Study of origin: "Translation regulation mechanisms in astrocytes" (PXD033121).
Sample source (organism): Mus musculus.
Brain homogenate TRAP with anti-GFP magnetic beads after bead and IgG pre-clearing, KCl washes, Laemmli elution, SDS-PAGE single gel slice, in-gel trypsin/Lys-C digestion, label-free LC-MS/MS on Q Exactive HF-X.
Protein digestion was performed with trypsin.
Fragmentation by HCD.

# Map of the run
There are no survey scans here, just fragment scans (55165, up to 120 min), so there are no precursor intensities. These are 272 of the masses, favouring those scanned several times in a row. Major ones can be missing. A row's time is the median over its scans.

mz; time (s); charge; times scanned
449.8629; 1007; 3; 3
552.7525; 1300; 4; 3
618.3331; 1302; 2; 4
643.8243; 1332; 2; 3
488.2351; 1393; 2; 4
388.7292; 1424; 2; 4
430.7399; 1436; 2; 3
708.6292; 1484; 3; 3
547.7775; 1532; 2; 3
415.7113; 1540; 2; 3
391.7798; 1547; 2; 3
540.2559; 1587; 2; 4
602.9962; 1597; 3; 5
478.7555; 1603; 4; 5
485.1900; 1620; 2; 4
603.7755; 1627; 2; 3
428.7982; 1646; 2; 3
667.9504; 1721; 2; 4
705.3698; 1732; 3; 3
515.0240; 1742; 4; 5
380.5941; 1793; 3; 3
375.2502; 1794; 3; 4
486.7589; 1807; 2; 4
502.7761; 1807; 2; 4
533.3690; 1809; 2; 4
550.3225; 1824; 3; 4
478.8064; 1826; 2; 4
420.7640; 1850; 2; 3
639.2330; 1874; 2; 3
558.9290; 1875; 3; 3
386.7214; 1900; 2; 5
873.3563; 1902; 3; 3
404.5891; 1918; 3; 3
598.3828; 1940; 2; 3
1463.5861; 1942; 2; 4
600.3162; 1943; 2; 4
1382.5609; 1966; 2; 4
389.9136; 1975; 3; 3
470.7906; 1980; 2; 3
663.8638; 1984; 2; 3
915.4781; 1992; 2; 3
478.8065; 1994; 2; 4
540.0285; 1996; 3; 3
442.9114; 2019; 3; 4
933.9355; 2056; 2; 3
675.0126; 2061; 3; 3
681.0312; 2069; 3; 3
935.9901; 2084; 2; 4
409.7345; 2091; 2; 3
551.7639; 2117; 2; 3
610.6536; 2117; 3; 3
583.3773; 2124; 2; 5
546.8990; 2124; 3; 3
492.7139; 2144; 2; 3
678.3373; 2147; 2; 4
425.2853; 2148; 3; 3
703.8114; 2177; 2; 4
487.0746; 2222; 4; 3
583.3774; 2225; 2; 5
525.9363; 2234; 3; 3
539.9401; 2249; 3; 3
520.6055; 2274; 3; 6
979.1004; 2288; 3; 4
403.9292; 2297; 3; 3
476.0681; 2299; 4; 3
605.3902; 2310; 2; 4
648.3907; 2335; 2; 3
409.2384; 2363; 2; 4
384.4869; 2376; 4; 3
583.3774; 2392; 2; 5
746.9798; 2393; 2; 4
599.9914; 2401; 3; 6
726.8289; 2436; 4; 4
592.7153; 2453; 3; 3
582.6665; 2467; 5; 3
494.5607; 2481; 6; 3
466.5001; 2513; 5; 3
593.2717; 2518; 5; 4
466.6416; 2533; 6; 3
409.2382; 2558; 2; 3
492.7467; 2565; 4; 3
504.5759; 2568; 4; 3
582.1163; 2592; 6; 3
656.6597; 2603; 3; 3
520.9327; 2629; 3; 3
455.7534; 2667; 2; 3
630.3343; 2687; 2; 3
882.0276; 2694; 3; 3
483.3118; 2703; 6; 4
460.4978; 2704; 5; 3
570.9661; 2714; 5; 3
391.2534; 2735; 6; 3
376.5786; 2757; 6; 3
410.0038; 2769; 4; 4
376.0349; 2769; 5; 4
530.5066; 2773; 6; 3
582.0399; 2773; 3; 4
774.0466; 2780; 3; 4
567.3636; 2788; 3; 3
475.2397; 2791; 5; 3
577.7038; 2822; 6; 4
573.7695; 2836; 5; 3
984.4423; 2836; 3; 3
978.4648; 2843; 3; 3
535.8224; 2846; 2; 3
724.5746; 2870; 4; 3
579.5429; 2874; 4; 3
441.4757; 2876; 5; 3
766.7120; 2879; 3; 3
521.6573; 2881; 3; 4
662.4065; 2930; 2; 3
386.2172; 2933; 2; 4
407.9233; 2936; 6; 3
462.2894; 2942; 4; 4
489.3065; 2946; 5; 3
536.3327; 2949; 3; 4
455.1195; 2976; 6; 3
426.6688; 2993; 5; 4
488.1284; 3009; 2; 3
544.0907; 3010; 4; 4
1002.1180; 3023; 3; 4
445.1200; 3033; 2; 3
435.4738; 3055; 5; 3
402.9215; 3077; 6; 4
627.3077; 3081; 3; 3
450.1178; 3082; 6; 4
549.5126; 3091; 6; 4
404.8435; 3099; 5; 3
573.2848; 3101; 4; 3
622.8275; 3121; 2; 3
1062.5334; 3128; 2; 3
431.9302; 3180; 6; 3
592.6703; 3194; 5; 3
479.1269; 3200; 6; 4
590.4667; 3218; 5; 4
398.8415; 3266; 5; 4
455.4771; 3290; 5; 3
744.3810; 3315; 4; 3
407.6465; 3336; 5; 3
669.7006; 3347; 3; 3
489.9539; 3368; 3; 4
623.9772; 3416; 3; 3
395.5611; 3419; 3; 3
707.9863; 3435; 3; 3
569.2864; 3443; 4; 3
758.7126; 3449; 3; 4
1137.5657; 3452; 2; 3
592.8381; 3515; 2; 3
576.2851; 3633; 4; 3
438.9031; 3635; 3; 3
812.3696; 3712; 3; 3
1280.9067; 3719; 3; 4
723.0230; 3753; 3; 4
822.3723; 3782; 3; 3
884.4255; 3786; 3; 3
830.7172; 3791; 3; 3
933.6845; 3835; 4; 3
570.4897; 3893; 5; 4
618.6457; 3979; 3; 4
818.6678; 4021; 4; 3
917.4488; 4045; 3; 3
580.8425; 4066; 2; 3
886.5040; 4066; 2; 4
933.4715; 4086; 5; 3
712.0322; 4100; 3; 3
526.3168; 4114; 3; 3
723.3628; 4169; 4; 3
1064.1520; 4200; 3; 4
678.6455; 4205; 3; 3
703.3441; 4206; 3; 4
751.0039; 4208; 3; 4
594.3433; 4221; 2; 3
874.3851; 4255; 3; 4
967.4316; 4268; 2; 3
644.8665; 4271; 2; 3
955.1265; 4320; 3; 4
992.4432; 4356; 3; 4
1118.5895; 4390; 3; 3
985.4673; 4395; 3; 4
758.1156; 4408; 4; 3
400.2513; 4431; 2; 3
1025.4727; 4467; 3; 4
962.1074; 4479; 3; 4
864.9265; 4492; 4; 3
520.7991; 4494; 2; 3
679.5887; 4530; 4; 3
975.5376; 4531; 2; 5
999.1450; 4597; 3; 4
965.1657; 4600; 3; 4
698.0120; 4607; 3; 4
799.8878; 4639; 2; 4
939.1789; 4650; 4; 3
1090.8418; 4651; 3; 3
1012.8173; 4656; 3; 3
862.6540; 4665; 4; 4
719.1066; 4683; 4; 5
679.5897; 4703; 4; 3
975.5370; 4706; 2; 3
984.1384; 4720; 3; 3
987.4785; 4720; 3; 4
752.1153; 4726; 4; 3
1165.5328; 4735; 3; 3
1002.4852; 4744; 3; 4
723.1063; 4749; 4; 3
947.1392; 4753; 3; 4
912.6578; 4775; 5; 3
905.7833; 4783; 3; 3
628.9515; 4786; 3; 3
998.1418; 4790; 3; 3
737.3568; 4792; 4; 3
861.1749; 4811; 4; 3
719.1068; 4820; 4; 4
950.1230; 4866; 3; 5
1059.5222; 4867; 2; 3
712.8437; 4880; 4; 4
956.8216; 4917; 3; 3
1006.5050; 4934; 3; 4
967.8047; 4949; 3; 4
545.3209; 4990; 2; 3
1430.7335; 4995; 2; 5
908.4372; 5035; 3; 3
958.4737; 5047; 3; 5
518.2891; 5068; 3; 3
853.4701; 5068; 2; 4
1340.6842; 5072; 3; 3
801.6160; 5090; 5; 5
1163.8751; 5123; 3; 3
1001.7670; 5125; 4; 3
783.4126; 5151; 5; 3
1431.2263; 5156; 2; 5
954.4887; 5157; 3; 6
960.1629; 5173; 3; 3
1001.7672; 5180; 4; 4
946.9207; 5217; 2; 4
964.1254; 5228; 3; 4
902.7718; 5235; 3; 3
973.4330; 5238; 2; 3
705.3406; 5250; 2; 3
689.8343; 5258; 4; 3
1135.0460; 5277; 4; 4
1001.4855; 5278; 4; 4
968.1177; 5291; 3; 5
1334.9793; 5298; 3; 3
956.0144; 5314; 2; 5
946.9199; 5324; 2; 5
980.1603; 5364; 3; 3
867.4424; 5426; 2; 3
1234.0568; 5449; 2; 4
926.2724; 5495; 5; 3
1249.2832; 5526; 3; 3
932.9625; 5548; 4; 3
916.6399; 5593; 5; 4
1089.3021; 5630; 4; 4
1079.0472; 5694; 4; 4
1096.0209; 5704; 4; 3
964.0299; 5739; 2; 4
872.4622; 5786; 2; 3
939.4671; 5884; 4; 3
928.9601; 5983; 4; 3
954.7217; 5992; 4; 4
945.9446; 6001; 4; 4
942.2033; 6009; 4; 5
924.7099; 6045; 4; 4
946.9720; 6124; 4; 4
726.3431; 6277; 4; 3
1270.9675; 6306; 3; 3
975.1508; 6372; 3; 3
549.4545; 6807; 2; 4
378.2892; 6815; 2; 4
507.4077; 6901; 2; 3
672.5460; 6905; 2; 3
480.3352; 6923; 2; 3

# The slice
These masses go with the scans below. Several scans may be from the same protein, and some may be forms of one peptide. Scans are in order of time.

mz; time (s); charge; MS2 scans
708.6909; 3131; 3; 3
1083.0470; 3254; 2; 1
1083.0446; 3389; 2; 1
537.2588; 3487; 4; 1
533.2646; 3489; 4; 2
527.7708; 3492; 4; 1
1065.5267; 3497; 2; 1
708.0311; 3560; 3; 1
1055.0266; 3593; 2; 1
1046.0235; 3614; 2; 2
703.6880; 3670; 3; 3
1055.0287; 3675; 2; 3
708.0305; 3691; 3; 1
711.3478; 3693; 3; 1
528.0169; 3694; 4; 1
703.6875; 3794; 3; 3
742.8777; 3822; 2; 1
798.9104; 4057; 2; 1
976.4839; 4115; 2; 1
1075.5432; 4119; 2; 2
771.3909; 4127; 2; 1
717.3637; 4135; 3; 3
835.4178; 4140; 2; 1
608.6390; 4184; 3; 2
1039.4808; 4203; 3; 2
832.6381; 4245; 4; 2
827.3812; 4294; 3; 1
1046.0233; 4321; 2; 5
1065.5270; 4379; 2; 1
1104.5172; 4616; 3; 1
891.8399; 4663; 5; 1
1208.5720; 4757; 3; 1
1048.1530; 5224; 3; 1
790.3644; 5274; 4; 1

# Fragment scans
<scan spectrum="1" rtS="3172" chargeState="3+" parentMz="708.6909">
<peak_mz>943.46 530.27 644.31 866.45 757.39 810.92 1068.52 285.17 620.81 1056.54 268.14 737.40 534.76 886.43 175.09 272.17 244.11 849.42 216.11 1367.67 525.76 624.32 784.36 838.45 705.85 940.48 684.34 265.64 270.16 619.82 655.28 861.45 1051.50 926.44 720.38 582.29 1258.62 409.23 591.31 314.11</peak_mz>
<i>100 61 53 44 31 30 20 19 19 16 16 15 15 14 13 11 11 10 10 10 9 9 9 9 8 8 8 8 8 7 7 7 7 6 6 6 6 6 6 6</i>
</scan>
Matches: {"QRPGQGLEW(ox)IGEINPSNGR": 0.90}
Source protein: IgG1 heavy chain VDJ region (Ighv1-62, X5J5R3)
Peak identities: 943.46 is y9 | 530.27 is y5 | 644.31 is y6 | 866.45 is b8 | 757.39 is y7 | 1068.52 is b9 | 285.17 is b2 | 620.81 is y11-H2O++ | 1056.54 is y10 | 268.14 is b2-NH3 | 737.40 is b7 | 534.76 is b9++ | 886.43 is y8 | 849.42 is b8-NH3 | 1367.67 is b12 | 525.76 is b9-H2O++ | 624.32 is b6 | 838.45 is a8 | 684.34 is b12++ | 265.64 is y5++ | 619.82 is b11++ | 1051.50 is b9-NH3 | 926.44 is y9-NH3 | 720.38 is b7-NH3 | 1258.62 is y11 | 591.31 is b10++

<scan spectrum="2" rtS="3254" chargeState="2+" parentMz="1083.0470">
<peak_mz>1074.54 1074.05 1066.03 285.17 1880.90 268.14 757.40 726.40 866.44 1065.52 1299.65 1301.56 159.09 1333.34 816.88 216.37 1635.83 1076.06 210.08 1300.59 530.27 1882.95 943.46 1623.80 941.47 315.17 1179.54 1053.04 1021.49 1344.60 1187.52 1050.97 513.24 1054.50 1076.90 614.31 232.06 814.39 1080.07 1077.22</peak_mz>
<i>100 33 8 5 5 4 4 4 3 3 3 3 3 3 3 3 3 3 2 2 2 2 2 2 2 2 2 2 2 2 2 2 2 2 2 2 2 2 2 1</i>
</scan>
Matches: {"QRPGQGLEWIGE(cam)INPSNGR": 0.35}
Source protein: IgG1 heavy chain VDJ region (Ighv1-62, X5J5R3), if the peptide is right
Peak identities: 1074.54 is precursor-NH3++ | 1074.05 is precursor-H2O++ | 285.17 is b2 | 268.14 is b2-NH3 | 757.40 is y7 | 866.44 is b8 | 1299.65 is y11 | 159.09 is immonium W | 1635.83 is b14 | 530.27 is y5 | 943.46 is y8 | 513.24 is y5-NH3

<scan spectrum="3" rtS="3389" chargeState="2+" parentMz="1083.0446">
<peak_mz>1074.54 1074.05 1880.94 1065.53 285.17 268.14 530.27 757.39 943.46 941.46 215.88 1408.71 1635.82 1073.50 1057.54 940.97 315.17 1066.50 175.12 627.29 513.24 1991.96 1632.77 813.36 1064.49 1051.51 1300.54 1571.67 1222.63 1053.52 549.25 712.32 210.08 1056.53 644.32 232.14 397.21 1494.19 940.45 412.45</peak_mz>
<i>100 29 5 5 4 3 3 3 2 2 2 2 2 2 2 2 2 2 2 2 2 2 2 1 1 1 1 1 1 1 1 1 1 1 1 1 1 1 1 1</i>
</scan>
Matches: {"QRPGQGLE(cam)WIGEINPSNGR": 0.25, "QRPGQGLEWIGE(cam)INPSNGR": 0.10}
Source protein: IgG1 heavy chain VDJ region (Ighv1-62, X5J5R3), if the peptide is right
Peak identities, assuming the first: 1074.54 is precursor-NH3++ | 1074.05 is precursor-H2O++ | 1880.94 is y17 | 285.17 is b2 | 268.14 is b2-NH3 | 530.27 is y5 | 757.39 is y7 | 943.46 is y9 | 1408.71 is b12 | 1635.82 is b14 | 940.97 is y17++ | 175.12 is y1 | 627.29 is y6-NH3 | 513.24 is y5-NH3 | 1222.63 is b10 | 1056.53 is y10 | 644.32 is y6 | 232.14 is y2

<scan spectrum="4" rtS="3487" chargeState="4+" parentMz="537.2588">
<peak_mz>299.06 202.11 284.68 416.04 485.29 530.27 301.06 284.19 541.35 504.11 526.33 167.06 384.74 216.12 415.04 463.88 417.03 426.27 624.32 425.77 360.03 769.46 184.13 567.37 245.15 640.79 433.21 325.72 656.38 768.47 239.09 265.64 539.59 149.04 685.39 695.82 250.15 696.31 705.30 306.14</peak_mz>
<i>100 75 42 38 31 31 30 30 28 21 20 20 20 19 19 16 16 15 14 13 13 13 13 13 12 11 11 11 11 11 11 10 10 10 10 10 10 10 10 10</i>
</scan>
Matches: {"QRPGQGLEWIGEINPSNGR with a calcium ion in place of two protons (+37.947 Da) (unlocalised)": 0.40}
Source protein: IgG1 heavy chain VDJ region (Ighv1-62, X5J5R3), if the peptide is right
Peak identities: 530.27 is y5 | 624.32 is b6 | 640.79 is y11++ | 433.21 is y4 | 265.64 is y5++ | 696.31 is y12-H2O++ | 705.30 is y12++

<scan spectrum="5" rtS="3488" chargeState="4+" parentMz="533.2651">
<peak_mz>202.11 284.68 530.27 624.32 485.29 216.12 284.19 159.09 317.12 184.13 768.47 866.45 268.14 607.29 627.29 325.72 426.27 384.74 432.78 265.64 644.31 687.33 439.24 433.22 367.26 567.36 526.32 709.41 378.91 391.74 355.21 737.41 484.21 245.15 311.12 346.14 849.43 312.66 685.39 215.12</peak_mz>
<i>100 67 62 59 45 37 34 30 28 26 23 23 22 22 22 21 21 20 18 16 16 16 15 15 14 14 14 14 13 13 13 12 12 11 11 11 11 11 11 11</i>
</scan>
Matches: {"QRPGQGLEWIGEINPSNGR, carrying a sodium ion in place of a proton (+21.982 Da) at an undetermined site": 0.40}
Source protein: IgG1 heavy chain VDJ region (Ighv1-62, X5J5R3), if the peptide is right
Peak identities: 530.27 is y5 | 624.32 is b6 | 159.09 is immonium W | 866.45 is b8 | 268.14 is b2-NH3 | 607.29 is b6-NH3 | 627.29 is y6-NH3 | 265.64 is y5++ | 644.31 is y6 | 687.33 is b12++ | 439.24 is b4 | 433.22 is y4 | 709.41 is a7 | 737.41 is b7 | 849.43 is b15++ | 312.66 is b6++ | 215.12 is y2-NH3

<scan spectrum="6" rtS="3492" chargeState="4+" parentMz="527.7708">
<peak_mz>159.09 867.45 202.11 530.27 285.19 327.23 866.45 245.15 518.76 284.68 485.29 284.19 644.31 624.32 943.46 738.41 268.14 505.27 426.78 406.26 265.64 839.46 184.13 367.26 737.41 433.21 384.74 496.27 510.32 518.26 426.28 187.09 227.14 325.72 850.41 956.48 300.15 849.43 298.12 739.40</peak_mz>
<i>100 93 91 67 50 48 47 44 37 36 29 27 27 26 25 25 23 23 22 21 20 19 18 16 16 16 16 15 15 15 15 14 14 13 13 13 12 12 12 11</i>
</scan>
Relative to scan 1, this peptide measures about 16.00 Da lighter. The peaks in common include that scan's b6, b7, b8, y5, y5++, y6 and y9.
Matches: {"QRPGQGLEWIGEINPSNGR": 0.90}
Source protein: IgG1 heavy chain VDJ region (Ighv1-62, X5J5R3)
Peak identities: 159.09 is immonium W | 530.27 is y5 | 866.45 is b8 | 644.31 is y6 | 624.32 is b6 | 943.46 is y9 | 268.14 is b2-NH3 | 265.64 is y5++ | 737.41 is b7 | 433.21 is y4 | 300.15 is internal GLE | 849.43 is b8-NH3

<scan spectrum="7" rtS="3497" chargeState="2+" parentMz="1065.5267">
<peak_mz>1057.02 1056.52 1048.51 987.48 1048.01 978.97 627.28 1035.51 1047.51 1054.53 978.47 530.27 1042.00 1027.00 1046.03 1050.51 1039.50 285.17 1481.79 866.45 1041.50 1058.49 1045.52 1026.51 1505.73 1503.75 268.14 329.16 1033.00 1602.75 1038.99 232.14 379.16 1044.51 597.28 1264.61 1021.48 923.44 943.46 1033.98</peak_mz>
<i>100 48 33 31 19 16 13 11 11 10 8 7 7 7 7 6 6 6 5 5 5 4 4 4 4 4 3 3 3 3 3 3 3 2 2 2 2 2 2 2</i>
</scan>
Matches: {"QRPGQGLEWIGEINPSNGR with a sodium ion in place of a proton (+21.982 Da) (unlocalised)": 0.40}
Source protein: IgG1 heavy chain VDJ region (Ighv1-62, X5J5R3), if the peptide is right
Peak identities: 1057.02 is precursor-NH3++ | 1056.52 is precursor-H2O++ | 978.97 is b18++ isotope | 627.28 is y6-NH3 | 1035.51 is b9-NH3 | 978.47 is b18++ | 530.27 is y5 | 285.17 is b2 | 866.45 is b8 | 268.14 is b2-NH3 | 329.16 is y3-NH3 | 232.14 is y2 | 379.16 is internal E(na)IN | 1264.61 is y11 | 923.44 is y17++

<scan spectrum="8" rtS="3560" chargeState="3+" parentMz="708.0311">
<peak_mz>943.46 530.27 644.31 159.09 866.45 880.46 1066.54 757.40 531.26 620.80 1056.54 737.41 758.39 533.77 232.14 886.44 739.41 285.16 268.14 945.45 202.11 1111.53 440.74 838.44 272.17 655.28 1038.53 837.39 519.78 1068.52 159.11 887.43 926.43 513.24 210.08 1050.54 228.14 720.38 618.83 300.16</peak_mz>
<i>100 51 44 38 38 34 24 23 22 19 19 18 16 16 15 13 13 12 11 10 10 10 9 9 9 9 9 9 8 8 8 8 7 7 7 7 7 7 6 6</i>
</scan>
Relative to scan 6, the neutral mass is about 14.02 Da heavier. Recurring here: scan 6's b7, y5, y6 and y9. Moved by the same mass: scan 6's b8 to 880.46.
Matches: {"QRPGQGLE(me)WIGEINPSNGR": 0.90}
Source protein: IgG1 heavy chain VDJ region (Ighv1-62, X5J5R3)
Peak identities: 943.46 is y9 | 530.27 is y5 | 644.31 is y6 | 159.09 is immonium W | 880.46 is b8 | 1066.54 is b9 | 757.40 is y7 | 1056.54 is y10 | 737.41 is b7 | 533.77 is b9++ | 232.14 is y2 | 886.44 is y8 | 285.16 is b2 | 268.14 is b2-NH3 | 440.74 is b8++ | 1038.53 is y10-H2O | 519.78 is y10-H2O++ | 926.43 is y9-NH3 | 513.24 is y5-NH3 | 228.14 is internal IN | 720.38 is b7-NH3 | 618.83 is b11++

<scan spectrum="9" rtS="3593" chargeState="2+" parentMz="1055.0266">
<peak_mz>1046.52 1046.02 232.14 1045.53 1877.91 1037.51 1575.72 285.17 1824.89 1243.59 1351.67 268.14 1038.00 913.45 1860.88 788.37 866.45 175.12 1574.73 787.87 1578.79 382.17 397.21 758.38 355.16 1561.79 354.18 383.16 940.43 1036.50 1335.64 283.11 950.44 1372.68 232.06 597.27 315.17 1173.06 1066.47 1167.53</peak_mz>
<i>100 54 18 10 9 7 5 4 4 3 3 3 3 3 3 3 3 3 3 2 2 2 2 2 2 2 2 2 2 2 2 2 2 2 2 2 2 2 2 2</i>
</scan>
Compared with scan 1, this peptide measures about 15.01 Da lighter. Shared peaks include scan 1's b2 and b8. Moved by the same mass: scan 1's y11 to 1243.59.
Matches: {"QRPGQGLEWIGEINPSN(deam)GR": 0.85}
Source protein: IgG1 heavy chain VDJ region (Ighv1-62, X5J5R3)
Peak identities: 1046.52 is precursor-NH3++ | 1046.02 is precursor-H2O++ | 232.14 is y2 | 1877.91 is b17 | 285.17 is b2 | 1824.89 is y17 | 1243.59 is y11 | 1351.67 is b12 | 268.14 is b2-NH3 | 1860.88 is b17-NH3 | 866.45 is b8 | 175.12 is y1 | 1578.79 is b14 | 758.38 is y7 | 1561.79 is b14-NH3

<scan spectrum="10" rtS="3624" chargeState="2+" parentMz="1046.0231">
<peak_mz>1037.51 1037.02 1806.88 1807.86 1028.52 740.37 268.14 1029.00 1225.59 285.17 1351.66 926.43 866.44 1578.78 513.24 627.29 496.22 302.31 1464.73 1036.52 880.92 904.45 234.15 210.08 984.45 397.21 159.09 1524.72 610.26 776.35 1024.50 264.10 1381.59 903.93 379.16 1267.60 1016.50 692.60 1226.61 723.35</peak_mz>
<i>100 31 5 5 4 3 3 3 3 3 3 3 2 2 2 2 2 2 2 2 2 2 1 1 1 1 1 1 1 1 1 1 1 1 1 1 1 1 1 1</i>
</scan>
Matches: {"QRPGQGLEWIGEINPSN(-nh3)GR": 0.35}
Source protein: IgG1 heavy chain VDJ region (Ighv1-62, X5J5R3), if the peptide is right
Peak identities: 1037.51 is precursor-NH3++ | 1037.02 is precursor-H2O++ | 1806.88 is y17 | 740.37 is y7 | 268.14 is b2-NH3 | 1225.59 is y11 | 285.17 is b2 | 1351.66 is b12 | 926.43 is y9 | 866.44 is b8 | 1578.78 is b14 | 513.24 is y5 | 627.29 is y6 | 496.22 is y5-NH3 | 159.09 is immonium W | 1524.72 is y14 | 610.26 is y6-NH3 | 903.93 is y17++ | 723.35 is y7-NH3

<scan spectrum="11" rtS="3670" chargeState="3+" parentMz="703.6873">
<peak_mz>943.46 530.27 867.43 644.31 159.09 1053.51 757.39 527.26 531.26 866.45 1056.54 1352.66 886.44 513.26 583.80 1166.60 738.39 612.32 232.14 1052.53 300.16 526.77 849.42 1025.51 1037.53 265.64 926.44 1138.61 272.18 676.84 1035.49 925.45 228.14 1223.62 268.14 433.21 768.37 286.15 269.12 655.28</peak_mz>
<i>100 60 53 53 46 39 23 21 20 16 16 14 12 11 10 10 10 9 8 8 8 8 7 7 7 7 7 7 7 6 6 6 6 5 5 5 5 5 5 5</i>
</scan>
Against scan 6, this peptide measures about 0.99 Da heavier. Shared peaks include that scan's y4, y5, y5++, y6 and y9. Shifted by that mass: scan 6's b7 to 738.39, b8 to 867.43.
Matches: {"Q(deam)RPGQGLEWIGEINPSNGR": 0.95}
Source protein: IgG1 heavy chain VDJ region (Ighv1-62, X5J5R3)
Peak identities: 943.46 is y9 | 530.27 is y5 | 867.43 is b8 | 644.31 is y6 | 159.09 is immonium W | 1053.51 is b9 | 757.39 is y7 | 527.26 is b9++ | 1056.54 is y10 | 1352.66 is b12 | 886.44 is y8 | 583.80 is b10++ | 1166.60 is b10 | 738.39 is b7 | 612.32 is b11++ | 232.14 is y2 | 300.16 is internal GLE | 849.42 is b8-H2O | 1025.51 is a9 | 265.64 is y5++ | 926.44 is y9-NH3 | 1138.61 is a10 | 676.84 is b12++ | 1035.49 is b9-H2O | 925.45 is y9-H2O | 228.14 is internal IN | 1223.62 is b11 | 268.14 is b2-H2O | 433.21 is y4 | 286.15 is b2 | 269.12 is b2-NH3

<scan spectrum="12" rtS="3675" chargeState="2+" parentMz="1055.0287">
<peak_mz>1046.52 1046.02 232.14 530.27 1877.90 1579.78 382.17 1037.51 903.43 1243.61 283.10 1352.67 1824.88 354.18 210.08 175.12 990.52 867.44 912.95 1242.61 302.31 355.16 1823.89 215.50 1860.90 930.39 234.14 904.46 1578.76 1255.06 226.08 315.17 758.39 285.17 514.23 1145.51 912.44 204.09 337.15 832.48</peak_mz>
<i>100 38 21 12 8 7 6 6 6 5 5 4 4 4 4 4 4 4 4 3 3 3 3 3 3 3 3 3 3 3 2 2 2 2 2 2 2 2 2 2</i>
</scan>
Matches: {"QRPGQ(deam)GLEWIGEINPSNGR": 0.30, "QRPGQGLEWIGEIN(deam)PSNGR": 0.20, "QRPGQGLEWIGEINPSN(deam)GR": 0.05}
Source protein: IgG1 heavy chain VDJ region (Ighv1-62, X5J5R3), if the peptide is right
Peak identities, assuming the first: 1046.52 is precursor-NH3++ | 1046.02 is precursor-H2O++ | 232.14 is y2 | 530.27 is y5 | 1877.90 is b17 | 1579.78 is b14 | 1352.67 is b12 | 1824.88 is y17 | 175.12 is y1 | 867.44 is b8 | 912.95 is y17++ | 1242.61 is y11 | 1860.90 is b17-NH3 | 285.17 is b2

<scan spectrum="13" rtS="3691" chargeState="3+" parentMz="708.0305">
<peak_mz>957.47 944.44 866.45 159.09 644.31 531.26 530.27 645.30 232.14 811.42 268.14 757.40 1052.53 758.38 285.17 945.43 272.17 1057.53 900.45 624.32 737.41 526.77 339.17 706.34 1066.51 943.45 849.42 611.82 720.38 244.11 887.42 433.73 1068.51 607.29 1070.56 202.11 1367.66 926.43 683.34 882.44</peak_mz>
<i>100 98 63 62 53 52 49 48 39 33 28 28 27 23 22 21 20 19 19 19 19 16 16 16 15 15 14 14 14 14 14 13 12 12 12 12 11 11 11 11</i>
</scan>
The same precursor as scan 8, but 2 min later. A modification may sit on another residue here, which would move the fragments between the two sites. The peaks in common include scan 8's b2, b7, y2, y5, y6 and y7.
Matches: {"QRPGQGLEWIGE(me)INPSNGR": 0.90}
Source protein: IgG1 heavy chain VDJ region (Ighv1-62, X5J5R3)
Peak identities: 957.47 is y9 | 866.45 is b8 | 159.09 is immonium W | 644.31 is y6 | 530.27 is y5 | 232.14 is y2 | 268.14 is b2-NH3 | 757.40 is y7 | 1052.53 is b9 | 285.17 is b2 | 900.45 is y8 | 624.32 is b6 | 737.41 is b7 | 526.77 is b9++ | 849.42 is b8-NH3 | 611.82 is b11++ | 720.38 is b7-NH3 | 433.73 is b8++ | 607.29 is b6-NH3 | 1070.56 is y10 | 1367.66 is y12-H2O | 683.34 is b12++ | 882.44 is y8-H2O

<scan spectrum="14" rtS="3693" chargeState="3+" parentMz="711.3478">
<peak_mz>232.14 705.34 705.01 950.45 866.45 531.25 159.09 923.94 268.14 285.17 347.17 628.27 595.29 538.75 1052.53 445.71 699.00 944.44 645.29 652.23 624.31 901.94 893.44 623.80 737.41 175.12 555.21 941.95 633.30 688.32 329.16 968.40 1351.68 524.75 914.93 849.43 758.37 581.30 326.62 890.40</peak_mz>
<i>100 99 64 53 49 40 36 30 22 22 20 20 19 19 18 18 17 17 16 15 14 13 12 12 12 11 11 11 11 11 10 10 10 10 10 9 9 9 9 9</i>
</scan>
Matches: no peptide assigned

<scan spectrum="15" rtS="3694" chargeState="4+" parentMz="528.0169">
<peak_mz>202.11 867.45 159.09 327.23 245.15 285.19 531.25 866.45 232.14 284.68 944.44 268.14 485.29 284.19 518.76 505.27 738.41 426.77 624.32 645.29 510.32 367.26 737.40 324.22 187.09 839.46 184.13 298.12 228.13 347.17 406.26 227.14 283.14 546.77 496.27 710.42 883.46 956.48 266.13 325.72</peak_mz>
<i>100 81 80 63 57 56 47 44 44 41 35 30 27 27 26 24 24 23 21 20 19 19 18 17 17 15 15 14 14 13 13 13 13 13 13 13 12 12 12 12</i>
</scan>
Relative to scan 6, the neutral mass is about 0.98 Da heavier. The peaks in common include that scan's b6, b7 and b8. Moved by the same mass, divided by the ion's charge: that scan's y5 to 531.25, y5++ to 266.13, y6 to 645.29, y9 to 944.44.
Matches: {"QRPGQGLEWIGEINPSN(deam)GR": 0.90}
Source protein: IgG1 heavy chain VDJ region (Ighv1-62, X5J5R3)
Peak identities: 159.09 is immonium W | 531.25 is y5 | 866.45 is b8 | 232.14 is y2 | 944.44 is y9 | 268.14 is b2-NH3 | 624.32 is b6 | 645.29 is y6 | 737.40 is b7 | 347.17 is y3 | 283.14 is internal PGQ | 266.13 is y5++

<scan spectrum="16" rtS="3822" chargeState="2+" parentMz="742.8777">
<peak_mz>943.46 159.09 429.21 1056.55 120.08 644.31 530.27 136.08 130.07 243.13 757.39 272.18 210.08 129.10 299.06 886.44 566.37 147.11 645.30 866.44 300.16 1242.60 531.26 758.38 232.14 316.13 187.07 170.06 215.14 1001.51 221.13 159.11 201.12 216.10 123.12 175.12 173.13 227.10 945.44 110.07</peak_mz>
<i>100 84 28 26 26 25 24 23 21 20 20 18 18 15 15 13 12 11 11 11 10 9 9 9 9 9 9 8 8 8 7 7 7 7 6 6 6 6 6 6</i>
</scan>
Against scan 6, this peptide measures about 623.31 Da lighter. Shared peaks include scan 6's y5, y6 and y9. Shifted by that mass: that scan's b8 to 243.13 (b2 here).
Matches: {"LEWIGEINPSNGR": 0.99}
Source protein: IgG1 heavy chain VDJ region (Ighv1-62, X5J5R3)
Peak identities: 943.46 is y9 | 159.09 is immonium W | 429.21 is b3 | 1056.55 is y10 | 644.31 is y6 | 530.27 is y5 | 243.13 is b2 | 757.39 is y7 | 886.44 is y8 | 232.14 is y2 | 316.13 is internal EW | 187.07 is internal GE | 215.14 is a2 | 175.12 is y1

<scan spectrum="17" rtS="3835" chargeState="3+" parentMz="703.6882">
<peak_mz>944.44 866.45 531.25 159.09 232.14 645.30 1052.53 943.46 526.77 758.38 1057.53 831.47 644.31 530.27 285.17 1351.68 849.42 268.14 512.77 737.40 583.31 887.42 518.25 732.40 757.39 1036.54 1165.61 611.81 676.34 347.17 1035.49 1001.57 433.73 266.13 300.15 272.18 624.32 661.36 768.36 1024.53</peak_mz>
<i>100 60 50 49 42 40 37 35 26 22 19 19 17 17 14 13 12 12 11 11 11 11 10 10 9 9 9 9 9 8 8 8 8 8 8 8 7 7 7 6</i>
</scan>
The same neutral mass as scan 9, at another charge, but 4 min later. Shared peaks include that scan's b2, b8, b12, y2 and y7.
Matches: {"QRPGQGLEWIGEINPSN(deam)GR": 0.99}
Source protein: IgG1 heavy chain VDJ region (Ighv1-62, X5J5R3)
Peak identities: 944.44 is y9 | 866.45 is b8 | 531.25 is y5 | 159.09 is immonium W | 232.14 is y2 | 645.30 is y6 | 1052.53 is b9 | 526.77 is b9++ | 758.38 is y7 | 1057.53 is y10 | 285.17 is b2 | 1351.68 is b12 | 849.42 is b8-NH3 | 268.14 is b2-NH3 | 737.40 is b7 | 583.31 is b10++ | 887.42 is y8 | 518.25 is b9-NH3++ | 1165.61 is b10 | 611.81 is b11++ | 676.34 is b12++ | 347.17 is y3 | 1035.49 is b9-NH3 | 433.73 is b8++ | 266.13 is y5++ | 300.15 is internal GLE | 624.32 is b6 | 1024.53 is a9

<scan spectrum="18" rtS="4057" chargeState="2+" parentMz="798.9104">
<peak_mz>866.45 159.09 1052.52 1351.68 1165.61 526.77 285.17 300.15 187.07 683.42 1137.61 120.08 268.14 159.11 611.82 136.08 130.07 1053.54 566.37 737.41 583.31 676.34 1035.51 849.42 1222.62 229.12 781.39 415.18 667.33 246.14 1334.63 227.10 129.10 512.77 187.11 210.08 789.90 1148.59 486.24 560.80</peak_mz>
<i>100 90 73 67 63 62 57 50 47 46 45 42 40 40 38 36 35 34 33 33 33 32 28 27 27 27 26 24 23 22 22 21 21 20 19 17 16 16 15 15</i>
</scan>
Against scan 9, the neutral mass is about 512.23 Da lighter. Recurring here: scan 9's b2, b8 and b12. Moved by the same mass: that scan's y7 to 246.14 (y2 here).
Matches: {"QRPGQGLEWIGEIN": 0.99}
Source protein: IgG1 heavy chain VDJ region (Ighv1-62, X5J5R3)
Peak identities: 866.45 is b8 | 159.09 is immonium W | 1052.52 is b9 | 1351.68 is b12 | 1165.61 is b10 | 526.77 is b9++ | 285.17 is b2 | 300.15 is internal GLE | 187.07 is internal GE | 1137.61 is a10 | 268.14 is b2-NH3 | 611.82 is b11++ | 737.41 is b7 | 583.31 is b10++ | 676.34 is b12++ | 1035.51 is b9-NH3 | 849.42 is b8-NH3 | 1222.62 is b11 | 229.12 is y2-NH3 | 415.18 is y4-NH3 | 667.33 is b12-H2O++ | 246.14 is y2 | 1334.63 is b12-NH3 | 789.90 is precursor-H2O++ | 1148.59 is b10-NH3 | 486.24 is internal GLEW

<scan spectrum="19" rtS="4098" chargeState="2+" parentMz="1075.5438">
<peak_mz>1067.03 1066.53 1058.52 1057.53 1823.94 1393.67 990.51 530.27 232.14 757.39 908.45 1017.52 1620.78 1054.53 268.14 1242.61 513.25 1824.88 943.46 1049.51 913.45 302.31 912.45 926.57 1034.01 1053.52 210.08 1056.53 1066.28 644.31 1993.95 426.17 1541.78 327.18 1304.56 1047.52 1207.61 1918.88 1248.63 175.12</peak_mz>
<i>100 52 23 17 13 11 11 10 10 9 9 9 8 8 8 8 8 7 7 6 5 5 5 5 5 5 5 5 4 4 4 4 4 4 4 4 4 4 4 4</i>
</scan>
Compared with scan 6, the neutral mass is about 42.02 Da heavier. Shared peaks include scan 6's y5, y6 and y9. Moved by the same mass: scan 6's b8 to 908.45.
Matches: {"(ac)-QRPGQGLEWIGEINPSNGR": 0.85}
Source protein: IgG1 heavy chain VDJ region (Ighv1-62, X5J5R3)
Peak identities: 1067.03 is precursor-NH3++ | 1066.53 is precursor-H2O++ | 1823.94 is y17 | 1393.67 is b12 | 990.51 is y18++ | 530.27 is y5 | 232.14 is y2 | 757.39 is y7 | 908.45 is b8 | 1620.78 is b14 | 1242.61 is y11 | 513.25 is y5-NH3 | 943.46 is y9 | 912.45 is y17++ | 1056.53 is y10 | 644.31 is y6 | 1541.78 is y14 | 327.18 is b2 | 1207.61 is b10 | 175.12 is y1

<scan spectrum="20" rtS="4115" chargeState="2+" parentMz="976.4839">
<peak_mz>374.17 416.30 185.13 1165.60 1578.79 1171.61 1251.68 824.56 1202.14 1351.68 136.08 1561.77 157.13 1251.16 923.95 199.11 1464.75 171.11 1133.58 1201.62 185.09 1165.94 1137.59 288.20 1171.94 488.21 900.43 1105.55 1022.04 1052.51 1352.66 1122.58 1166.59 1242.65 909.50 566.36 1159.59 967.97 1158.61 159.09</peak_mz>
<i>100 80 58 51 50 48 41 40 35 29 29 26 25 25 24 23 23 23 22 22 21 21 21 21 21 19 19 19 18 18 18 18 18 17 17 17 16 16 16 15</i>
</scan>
Compared with scan 18, this peptide measures about 355.15 Da heavier. Recurring here: scan 18's b9, b10 and b12.
Matches: {"QRPGQGLEWIGEINPSNG": 0.90}
Source protein: IgG1 heavy chain VDJ region (Ighv1-62, X5J5R3)
Peak identities: 374.17 is y4 | 1165.60 is b10 | 1578.79 is b14 | 1351.68 is b12 | 1561.77 is b14-NH3 | 1464.75 is b13 | 488.21 is y5 | 900.43 is y9 | 1052.51 is b9 | 967.97 is precursor-NH3++ | 159.09 is immonium W

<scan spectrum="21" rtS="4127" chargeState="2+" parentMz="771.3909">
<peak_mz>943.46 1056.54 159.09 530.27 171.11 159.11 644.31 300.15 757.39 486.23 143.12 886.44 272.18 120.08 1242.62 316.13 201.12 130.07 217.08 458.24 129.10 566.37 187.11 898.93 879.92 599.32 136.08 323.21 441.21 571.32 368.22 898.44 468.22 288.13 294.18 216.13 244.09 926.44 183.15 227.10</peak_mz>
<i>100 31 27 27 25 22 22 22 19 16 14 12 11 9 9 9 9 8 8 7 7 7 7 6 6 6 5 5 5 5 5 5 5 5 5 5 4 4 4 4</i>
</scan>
Relative to scan 16, this peptide measures about 57.03 Da heavier. The peaks in common include that scan's y5, y6, y7, y8, y9 and y10. Shifted by that mass: scan 16's b2 to 300.15 (b3 here), b3 to 486.23 (b4 here).
Matches: {"GLEWIGEINPSNGR": 0.99}
Source protein: IgG1 heavy chain VDJ region (Ighv1-62, X5J5R3)
Peak identities: 943.46 is y9 | 1056.54 is y10 | 159.09 is immonium W | 530.27 is y5 | 171.11 is b2 | 644.31 is y6 | 300.15 is b3 | 757.39 is y7 | 486.23 is b4 | 143.12 is a2 | 886.44 is y8 | 1242.62 is y11 | 316.13 is internal EW | 458.24 is a4 | 599.32 is b5 | 571.32 is a5 | 468.22 is b4-H2O | 288.13 is internal EW-CO | 926.44 is y9-NH3

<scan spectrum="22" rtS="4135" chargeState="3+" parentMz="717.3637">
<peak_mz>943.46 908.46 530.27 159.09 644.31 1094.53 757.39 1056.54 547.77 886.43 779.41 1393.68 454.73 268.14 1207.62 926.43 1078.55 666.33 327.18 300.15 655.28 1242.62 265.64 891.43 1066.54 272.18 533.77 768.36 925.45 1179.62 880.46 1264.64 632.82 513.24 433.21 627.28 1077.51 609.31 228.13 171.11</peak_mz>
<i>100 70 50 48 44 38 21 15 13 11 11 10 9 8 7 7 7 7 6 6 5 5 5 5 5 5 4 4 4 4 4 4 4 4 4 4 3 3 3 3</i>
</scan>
Same neutral mass as scan 19, in a different charge state. The peaks in common include scan 19's b10, b12, y5, y6, y7, y9, y10 and y11.
Matches: {"(ac)-QRPGQGLEWIGEINPSNGR": 0.75}
Source protein: IgG1 heavy chain VDJ region (Ighv1-62, X5J5R3), if the peptide is right
Peak identities: 943.46 is y9 | 908.46 is b8 | 530.27 is y5 | 159.09 is immonium W | 644.31 is y6 | 1094.53 is b9 | 757.39 is y7 | 1056.54 is y10 | 547.77 is b9++ | 886.43 is y8 | 779.41 is b7 | 1393.68 is b12 | 454.73 is b8++ | 1207.62 is b10 | 926.43 is y9-NH3 | 666.33 is b6 | 327.18 is b2 | 300.15 is internal GLE | 1242.62 is y11 | 265.64 is y5++ | 891.43 is b8-NH3 | 1066.54 is a9 | 925.45 is y9-H2O | 1179.62 is a10 | 880.46 is a8 | 1264.64 is b11 | 632.82 is b11++ | 513.24 is y5-NH3 | 433.21 is y4 | 627.28 is y6-NH3 | 1077.51 is b9-NH3 | 609.31 is b5 | 228.13 is internal IN | 171.11 is internal GL

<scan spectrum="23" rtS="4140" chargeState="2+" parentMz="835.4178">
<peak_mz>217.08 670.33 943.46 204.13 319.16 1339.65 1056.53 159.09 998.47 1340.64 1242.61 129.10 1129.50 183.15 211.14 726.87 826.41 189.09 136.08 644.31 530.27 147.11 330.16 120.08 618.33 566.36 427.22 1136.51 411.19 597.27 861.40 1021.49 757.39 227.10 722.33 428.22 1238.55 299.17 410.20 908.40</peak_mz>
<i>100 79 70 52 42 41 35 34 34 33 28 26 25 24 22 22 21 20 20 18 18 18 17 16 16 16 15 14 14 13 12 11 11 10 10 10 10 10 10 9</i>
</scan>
Against scan 21, this peptide measures about 128.05 Da heavier. The peaks in common include scan 21's y5, y6, y7, y9, y10 and y11. Shifted by that mass: scan 21's b2 to 299.17 (b3 here), b3 to 428.22 (b4 here).
Matches: {"QGLEWIGEINPSNGR": 0.99}
Source protein: IgG1 heavy chain VDJ region (Ighv1-62, X5J5R3)
Peak identities: 943.46 is y9 | 1056.53 is y10 | 159.09 is immonium W | 1242.61 is y11 | 826.41 is precursor-H2O++ | 644.31 is y6 | 530.27 is y5 | 411.19 is b4-NH3 | 597.27 is b5-NH3 | 757.39 is y7 | 428.22 is b4 | 299.17 is b3 | 410.20 is b4-H2O

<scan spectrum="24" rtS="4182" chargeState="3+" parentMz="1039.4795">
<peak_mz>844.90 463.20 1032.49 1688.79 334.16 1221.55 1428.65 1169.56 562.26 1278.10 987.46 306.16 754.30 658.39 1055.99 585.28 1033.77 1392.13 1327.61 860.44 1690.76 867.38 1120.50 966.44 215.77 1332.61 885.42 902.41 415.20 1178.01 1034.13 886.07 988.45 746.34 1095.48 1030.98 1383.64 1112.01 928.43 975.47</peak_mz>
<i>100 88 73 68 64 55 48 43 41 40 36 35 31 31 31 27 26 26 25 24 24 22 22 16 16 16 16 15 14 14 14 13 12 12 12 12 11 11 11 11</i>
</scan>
Matches: {"FWEVISDEHGIDPTGTYHGDSDLQLER": 0.99}
Source protein: Tubulin beta-4B chain (Tubb4b, P68372) (or a close relative)
Peak identities: 844.90 is y15++ | 463.20 is b3 | 1032.49 is y9 | 1688.79 is y15 | 334.16 is b2 | 1221.55 is y22++ | 1428.65 is b12 | 1169.56 is y10 | 562.26 is b4 | 1278.10 is y23++ | 987.46 is y18++ | 306.16 is a2 | 658.39 is y5 | 1055.99 is y19++ | 585.28 is y10++ | 1392.13 is y25++ | 1327.61 is y24++ | 860.44 is y7 | 1120.50 is y20++ | 1332.61 is y11 | 885.42 is y24+++ | 902.41 is y16++ | 415.20 is internal WEV | 1178.01 is y21++ | 988.45 is b8-H2O | 1383.64 is y25-NH3++ | 1112.01 is y20-NH3++ | 928.43 is y25+++ | 975.47 is y8

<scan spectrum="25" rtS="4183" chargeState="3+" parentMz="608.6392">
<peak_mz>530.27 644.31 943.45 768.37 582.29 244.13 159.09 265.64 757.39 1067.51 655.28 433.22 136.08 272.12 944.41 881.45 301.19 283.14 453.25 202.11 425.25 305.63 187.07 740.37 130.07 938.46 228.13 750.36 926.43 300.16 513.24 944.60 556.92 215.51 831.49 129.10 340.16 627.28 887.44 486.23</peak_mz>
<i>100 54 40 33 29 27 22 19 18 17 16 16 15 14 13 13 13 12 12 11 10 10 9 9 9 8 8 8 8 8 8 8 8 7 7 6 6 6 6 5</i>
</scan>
Compared with scan 23, this peptide measures about 154.07 Da heavier. Recurring here: scan 23's y5, y6, y7 and y9. Moved by the same mass: that scan's b3 to 453.25 (b5 here), b4 to 582.29 (b6 here).
Matches: {"PGQGLEWIGEINPSNGR": 0.99}
Source protein: IgG1 heavy chain VDJ region (Ighv1-62, X5J5R3)
Peak identities: 530.27 is y5 | 644.31 is y6 | 943.45 is y9 | 768.37 is b7 | 582.29 is b6 | 159.09 is immonium W | 265.64 is y5++ | 757.39 is y7 | 1067.51 is b10 | 433.22 is y4 | 881.45 is b8 | 283.14 is b3 | 453.25 is b5 | 425.25 is a5 | 187.07 is internal GE | 740.37 is y7-NH3 | 228.13 is internal IN | 750.36 is b7-H2O | 926.43 is y9-NH3 | 300.16 is internal GLE | 513.24 is y5-NH3 | 340.16 is b4 | 627.28 is y6-NH3 | 486.23 is internal GLEW

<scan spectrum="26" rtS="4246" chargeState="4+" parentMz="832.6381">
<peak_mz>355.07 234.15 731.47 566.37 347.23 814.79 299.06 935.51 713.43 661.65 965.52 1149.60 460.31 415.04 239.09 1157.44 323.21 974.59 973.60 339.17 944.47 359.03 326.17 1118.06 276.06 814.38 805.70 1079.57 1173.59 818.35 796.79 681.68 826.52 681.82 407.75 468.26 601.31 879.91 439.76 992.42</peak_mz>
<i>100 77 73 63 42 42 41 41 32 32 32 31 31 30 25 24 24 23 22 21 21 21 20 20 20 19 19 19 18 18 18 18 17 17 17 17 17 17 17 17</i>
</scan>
Matches: {"EAESC(cam)DC(cam)LQGFQLTHSLGGGTGSGM(ox)GTLLISK": 0.90}
Source protein: Tubulin beta-4B chain (Tubb4b, P68372) (or a close relative)
Peak identities: 234.15 is y2 | 731.47 is y7 | 347.23 is y3 | 935.51 is y9 | 460.31 is y4 | 1118.06 is y23++ | 1079.57 is y11 | 1173.59 is y24-NH3++ | 407.75 is y8-CH4SO++ | 468.26 is y9++ | 439.76 is y8++

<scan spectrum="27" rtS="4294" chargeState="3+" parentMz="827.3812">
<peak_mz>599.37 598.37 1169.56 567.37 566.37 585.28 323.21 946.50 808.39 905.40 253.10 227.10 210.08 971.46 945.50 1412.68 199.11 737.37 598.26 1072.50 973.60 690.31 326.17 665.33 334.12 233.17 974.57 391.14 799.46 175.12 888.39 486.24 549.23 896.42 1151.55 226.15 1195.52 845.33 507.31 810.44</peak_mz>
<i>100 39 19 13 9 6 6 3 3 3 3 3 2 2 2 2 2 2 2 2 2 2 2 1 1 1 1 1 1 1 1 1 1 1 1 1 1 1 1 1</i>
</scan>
Matches: {"WM(ox)GWINTYSGVPTYADDFKGR": 0.98}
Source protein: a variant or close relative of Igh protein (Igh, Q99LA6)
Peak identities: 1169.56 is y10 | 585.28 is y10++ | 808.39 is y7 | 905.40 is b7 | 971.46 is y8 | 1412.68 is y13 | 737.37 is y6 | 1072.50 is y9 | 690.31 is b5 | 334.12 is b2 | 391.14 is b3 | 175.12 is y1 | 888.39 is b7-NH3 | 486.24 is y8++ | 1151.55 is y10-H2O | 507.31 is y4

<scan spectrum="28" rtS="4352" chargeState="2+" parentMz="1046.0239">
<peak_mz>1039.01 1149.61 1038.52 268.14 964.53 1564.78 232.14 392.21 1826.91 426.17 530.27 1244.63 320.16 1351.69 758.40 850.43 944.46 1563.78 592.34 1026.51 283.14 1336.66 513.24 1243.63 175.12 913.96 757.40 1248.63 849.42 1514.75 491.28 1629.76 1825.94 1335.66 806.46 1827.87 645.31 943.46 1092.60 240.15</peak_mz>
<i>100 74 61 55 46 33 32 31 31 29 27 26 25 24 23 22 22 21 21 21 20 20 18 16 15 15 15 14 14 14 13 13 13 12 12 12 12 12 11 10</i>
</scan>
Against scan 6, this peptide measures about 17.02 Da lighter. Recurring here: scan 6's y5 and y9. Moved by the same mass: that scan's b8 to 849.42.
Matches: {"(pyro)-QRPGQGLEWIGEINPSNGR": 0.90}
Source protein: IgG1 heavy chain VDJ region (Ighv1-62, X5J5R3)
Peak identities: 268.14 is b2 | 232.14 is y2 | 530.27 is y5 | 283.14 is internal PGQ | 513.24 is y5-NH3 | 175.12 is y1 | 757.40 is y7 | 849.42 is b8 | 943.46 is y9 | 240.15 is a2

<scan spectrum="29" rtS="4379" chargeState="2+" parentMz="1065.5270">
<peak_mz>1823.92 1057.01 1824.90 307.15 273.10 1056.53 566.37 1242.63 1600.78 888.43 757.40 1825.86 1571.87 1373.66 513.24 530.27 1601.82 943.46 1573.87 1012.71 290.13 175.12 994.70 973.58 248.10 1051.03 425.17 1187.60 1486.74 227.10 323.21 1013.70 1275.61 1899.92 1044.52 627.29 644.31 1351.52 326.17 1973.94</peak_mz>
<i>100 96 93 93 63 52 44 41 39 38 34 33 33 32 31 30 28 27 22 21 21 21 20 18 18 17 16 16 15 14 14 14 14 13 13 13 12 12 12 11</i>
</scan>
Matches: not identified

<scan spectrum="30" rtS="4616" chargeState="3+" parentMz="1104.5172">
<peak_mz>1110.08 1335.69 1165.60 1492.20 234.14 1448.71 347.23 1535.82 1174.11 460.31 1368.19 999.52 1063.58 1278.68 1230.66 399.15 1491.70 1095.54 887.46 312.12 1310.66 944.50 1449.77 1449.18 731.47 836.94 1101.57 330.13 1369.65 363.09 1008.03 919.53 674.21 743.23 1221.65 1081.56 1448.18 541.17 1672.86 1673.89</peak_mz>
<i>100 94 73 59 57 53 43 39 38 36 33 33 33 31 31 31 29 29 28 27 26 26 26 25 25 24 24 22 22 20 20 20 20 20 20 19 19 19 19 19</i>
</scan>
Compared with scan 26, the neutral mass is about 15.99 Da lighter. The peaks in common include that scan's y2, y3, y4 and y7. Moved by the same mass, divided by the ion's charge: scan 26's y9 to 919.53, y11 to 1063.58, y23++ to 1110.08.
Matches: {"EAESC(cam)DC(cam)LQGFQLTHSLGGGTGSGMGTLLISK": 0.99}
Source protein: Tubulin beta-4B chain (Tubb4b, P68372) (or a close relative)
Peak identities: 1110.08 is y23++ | 1335.69 is y15 | 1165.60 is y24-NH3++ | 1492.20 is y29++ isotope | 234.14 is y2 | 347.23 is y3 | 1535.82 is y17 | 1174.11 is y24++ | 460.31 is y4 | 1368.19 is y27++ | 999.52 is y21-NH3++ | 1063.58 is y11 | 1278.68 is y14 | 1230.66 is y25++ | 399.15 is b4-H2O | 1491.70 is y29++ | 887.46 is y19++ | 312.12 is b3-H2O | 1310.66 is y26++ | 731.47 is y7 | 836.94 is y18++ | 1101.57 is y23-NH3++ | 330.13 is b3 | 363.09 is internal SC(cam)D | 1008.03 is y21++ | 919.53 is y9 | 674.21 is b6-H2O | 1221.65 is y13 | 1081.56 is y22++ | 1448.18 is y28++ | 1672.86 is y18

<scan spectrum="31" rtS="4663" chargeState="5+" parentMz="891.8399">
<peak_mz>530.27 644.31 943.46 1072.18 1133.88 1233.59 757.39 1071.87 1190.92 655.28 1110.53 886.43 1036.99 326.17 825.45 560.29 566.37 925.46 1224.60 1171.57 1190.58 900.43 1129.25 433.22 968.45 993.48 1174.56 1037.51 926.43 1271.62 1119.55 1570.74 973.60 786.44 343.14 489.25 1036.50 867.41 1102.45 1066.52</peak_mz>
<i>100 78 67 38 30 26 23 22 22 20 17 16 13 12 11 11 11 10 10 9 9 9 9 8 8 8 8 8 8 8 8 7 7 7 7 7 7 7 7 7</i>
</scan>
Matches: {"LSC(cam)KASGYTFTSYWMHWVK(me)QRPGQGLEWIGEINPSNGR": 0.20, "LSC(cam)KASGYTFTSYWMHWVKQRPGQGLE(me)WIGEINPSNGR": 0.05, "LSC(cam)KASGYTFTSYWMHWVKQR(me)PGQGLEWIGEINPSNGR": 0.05}
Source protein: IgG1 heavy chain VDJ region (Ighv1-62, X5J5R3), if the peptide is right
Peak identities, assuming the first: 530.27 is y5 | 644.31 is y6 | 943.46 is y9 | 1133.88 is b28+++ | 1233.59 is b31+++ | 757.39 is y7 | 1190.92 is b30+++ isotope | 886.43 is y8 | 560.29 is b5 | 925.46 is y9-H2O | 1171.57 is b29+++ | 1190.58 is b30+++ | 433.22 is y4 | 968.45 is b9 | 1174.56 is b19++ | 926.43 is y9-NH3 | 343.14 is b3-H2O | 489.25 is b4 | 867.41 is b8

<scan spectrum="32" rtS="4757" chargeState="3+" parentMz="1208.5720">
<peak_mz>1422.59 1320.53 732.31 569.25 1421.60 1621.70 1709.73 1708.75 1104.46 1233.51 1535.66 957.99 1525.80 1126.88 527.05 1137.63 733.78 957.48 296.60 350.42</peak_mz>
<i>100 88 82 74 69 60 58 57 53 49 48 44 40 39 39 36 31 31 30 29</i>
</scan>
Matches: {"SKATLTVDKSSSTAYMQ(deam)LSSLTSEDSAVYYC(cam)AR selected as M+2": 0.65, "GKSTLTVDKSSSTAYM(ox)QLSSLTSEDSAVYYC(cam)AR selected as M+1": 0.20}
Source protein: IgG1 heavy chain VDJ region (Ighv1-62, X5J5R3), if the peptide is right
Peak identities, assuming the first: 1320.53 is y11 | 732.31 is y5 | 569.25 is y4 | 1421.60 is y12 | 1621.70 is y14 | 1708.75 is y15 | 1104.46 is y9 | 1233.51 is y10 | 957.99 is b18++ isotope | 957.48 is b18++

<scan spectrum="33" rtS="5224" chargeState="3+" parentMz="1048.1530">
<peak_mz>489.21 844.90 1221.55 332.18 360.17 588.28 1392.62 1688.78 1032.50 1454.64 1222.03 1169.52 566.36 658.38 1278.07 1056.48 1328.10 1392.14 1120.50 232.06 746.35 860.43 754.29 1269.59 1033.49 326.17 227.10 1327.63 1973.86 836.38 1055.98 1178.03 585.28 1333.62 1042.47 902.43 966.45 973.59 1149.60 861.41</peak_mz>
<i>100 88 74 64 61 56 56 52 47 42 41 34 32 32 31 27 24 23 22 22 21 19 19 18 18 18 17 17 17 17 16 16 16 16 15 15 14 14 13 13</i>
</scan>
Matches: {"(+26)-FWEVISDEHGIDPTGTYHGDSDLQLER": 0.30}
Source protein: Tubulin beta-4B chain (Tubb4b, P68372) (or a close relative), if the peptide is right
Peak identities: 489.21 is b3 | 844.90 is y15++ | 1221.55 is y22++ | 332.18 is a2 | 360.17 is b2 | 588.28 is b4 | 1688.78 is y15 | 1032.50 is y9 | 1454.64 is b12 | 1169.52 is b9 | 658.38 is y5 | 1278.07 is y23++ | 1056.48 is b18++ isotope | 1392.14 is y25++ | 1120.50 is y20++ | 860.43 is y7 | 1269.59 is y23-NH3++ | 326.17 is internal IDP | 1327.63 is y24++ | 1973.86 is b17 | 836.38 is y15-NH3++ | 1055.98 is b18++ | 1178.03 is y21++ | 585.28 is y10++ | 1042.47 is precursor-NH3+++

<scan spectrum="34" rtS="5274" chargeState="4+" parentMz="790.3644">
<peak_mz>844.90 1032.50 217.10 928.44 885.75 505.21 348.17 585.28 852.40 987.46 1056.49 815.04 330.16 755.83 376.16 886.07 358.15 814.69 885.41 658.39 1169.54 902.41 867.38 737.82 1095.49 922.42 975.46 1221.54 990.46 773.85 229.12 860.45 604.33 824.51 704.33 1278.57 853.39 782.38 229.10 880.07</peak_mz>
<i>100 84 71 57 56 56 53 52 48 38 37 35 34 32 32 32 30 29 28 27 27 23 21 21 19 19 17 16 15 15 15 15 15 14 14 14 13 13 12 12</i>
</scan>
Against scan 24, this peptide measures about 42.01 Da heavier. Recurring here: scan 24's y10, y10++, y15++, y16++, y18++, y22++, y24+++ and y25+++. Moved by the same mass: scan 24's b2 to 376.16, b3 to 505.21.
Matches: {"(ac)-FWEVISDEHGIDPTGTYHGDSDLQLER": 0.70}
Source protein: Tubulin beta-4B chain (Tubb4b, P68372) (or a close relative), if the peptide is right
Peak identities: 844.90 is y15++ | 1032.50 is y9 | 928.44 is y25+++ | 885.75 is y24+++ isotope | 505.21 is b3 | 348.17 is a2 | 585.28 is y10++ | 852.40 is y23+++ | 987.46 is y18++ | 376.16 is b2 | 358.15 is b2-H2O | 814.69 is y22+++ | 885.41 is y24+++ | 658.39 is y5 | 1169.54 is y10 | 902.41 is y16++ | 975.46 is y8 | 1221.54 is y22++ | 990.46 is y26+++ | 229.12 is internal EV | 860.45 is y7 | 704.33 is y19+++

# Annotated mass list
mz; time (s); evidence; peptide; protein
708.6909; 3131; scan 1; QRPGQGLEW(ox)IGEINPSNGR; Ighv1-62
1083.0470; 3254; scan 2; QRPGQGLEWIGE(cam)INPSNGR (only a guess); Ighv1-62, if the peptide is right
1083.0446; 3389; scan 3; QRPGQGLE(cam)WIGEINPSNGR (only a guess); Ighv1-62, if the peptide is right
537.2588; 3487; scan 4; QRPGQGLEWIGEINPSNGR with a calcium ion in place of two protons (+37.947 Da); the site is not settled (only a guess); Ighv1-62, if the peptide is right
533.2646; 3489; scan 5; QRPGQGLEWIGEINPSNGR, carrying a sodium ion in place of a proton (+21.982 Da) at an undetermined site (only a guess); Ighv1-62, if the peptide is right
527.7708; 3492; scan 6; QRPGQGLEWIGEINPSNGR; Ighv1-62
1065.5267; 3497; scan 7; QRPGQGLEWIGEINPSNGR with a sodium ion in place of a proton (+21.982 Da); the site is not settled (only a guess); Ighv1-62, if the peptide is right
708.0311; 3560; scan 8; QRPGQGLE(me)WIGEINPSNGR; Ighv1-62
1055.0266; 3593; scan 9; QRPGQGLEWIGEINPSN(deam)GR; Ighv1-62
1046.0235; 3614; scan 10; QRPGQGLEWIGEINPSN(-nh3)GR (only a guess); Ighv1-62, if the peptide is right
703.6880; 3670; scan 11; Q(deam)RPGQGLEWIGEINPSNGR; Ighv1-62
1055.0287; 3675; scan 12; QRPGQ(deam)GLEWIGEINPSNGR (only a guess); Ighv1-62, if the peptide is right
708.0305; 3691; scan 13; QRPGQGLEWIGE(me)INPSNGR; Ighv1-62
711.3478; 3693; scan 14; unknown; -
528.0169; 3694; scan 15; QRPGQGLEWIGEINPSN(deam)GR; Ighv1-62
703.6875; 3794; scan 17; QRPGQGLEWIGEINPSN(deam)GR; Ighv1-62
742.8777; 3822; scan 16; LEWIGEINPSNGR; Ighv1-62
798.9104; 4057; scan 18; QRPGQGLEWIGEIN; Ighv1-62
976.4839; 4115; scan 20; QRPGQGLEWIGEINPSNG; Ighv1-62
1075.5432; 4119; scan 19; (ac)-QRPGQGLEWIGEINPSNGR; Ighv1-62
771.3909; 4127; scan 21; GLEWIGEINPSNGR; Ighv1-62
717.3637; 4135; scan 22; (ac)-QRPGQGLEWIGEINPSNGR (uncertain); Ighv1-62, if the peptide is right
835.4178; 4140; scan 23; QGLEWIGEINPSNGR; Ighv1-62
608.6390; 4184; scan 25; PGQGLEWIGEINPSNGR; Ighv1-62
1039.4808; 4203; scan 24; FWEVISDEHGIDPTGTYHGDSDLQLER; Tubb4b (or a close relative)
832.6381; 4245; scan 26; EAESC(cam)DC(cam)LQGFQLTHSLGGGTGSGM(ox)GTLLISK; Tubb4b (or a close relative)
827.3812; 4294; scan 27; WM(ox)GWINTYSGVPTYADDFKGR; a variant or close relative of Igh
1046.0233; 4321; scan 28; (pyro)-QRPGQGLEWIGEINPSNGR; Ighv1-62
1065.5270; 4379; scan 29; unknown; -
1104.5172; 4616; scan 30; EAESC(cam)DC(cam)LQGFQLTHSLGGGTGSGMGTLLISK; Tubb4b (or a close relative)
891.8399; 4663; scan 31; LSC(cam)KASGYTFTSYWMHWVK(me)QRPGQGLEWIGEINPSNGR (only a guess); Ighv1-62, if the peptide is right
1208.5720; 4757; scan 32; SKATLTVDKSSSTAYMQ(deam)LSSLTSEDSAVYYC(cam)AR selected as M+2 (uncertain); Ighv1-62, if the peptide is right
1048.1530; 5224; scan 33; (+26)-FWEVISDEHGIDPTGTYHGDSDLQLER (only a guess); Tubb4b (or a close relative), if the peptide is right
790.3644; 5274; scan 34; (ac)-FWEVISDEHGIDPTGTYHGDSDLQLER (uncertain); Tubb4b (or a close relative), if the peptide is right

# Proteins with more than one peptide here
- Scans 1, 6, 8, 9, 11, 13, 15, 16, 17, 18, 19, 20, 21, 23, 25 and 28: 7 peptides of IgG1 heavy chain VDJ region (Ighv1-62, X5J5R3). These scans cover residues 31-49 of its 115 residues. Scans 2, 3, 4, 5, 7, 10, 12, 22, 31 and 32 may belong here too.
- Scans 24, 26 and 30: 2 peptides of Tubulin beta-4B chain (Tubb4b, P68372). These scans cover residues 20-46 and 123-154 of its 445 residues. Each could also come from a close relative. Scans 33 and 34 may belong here too.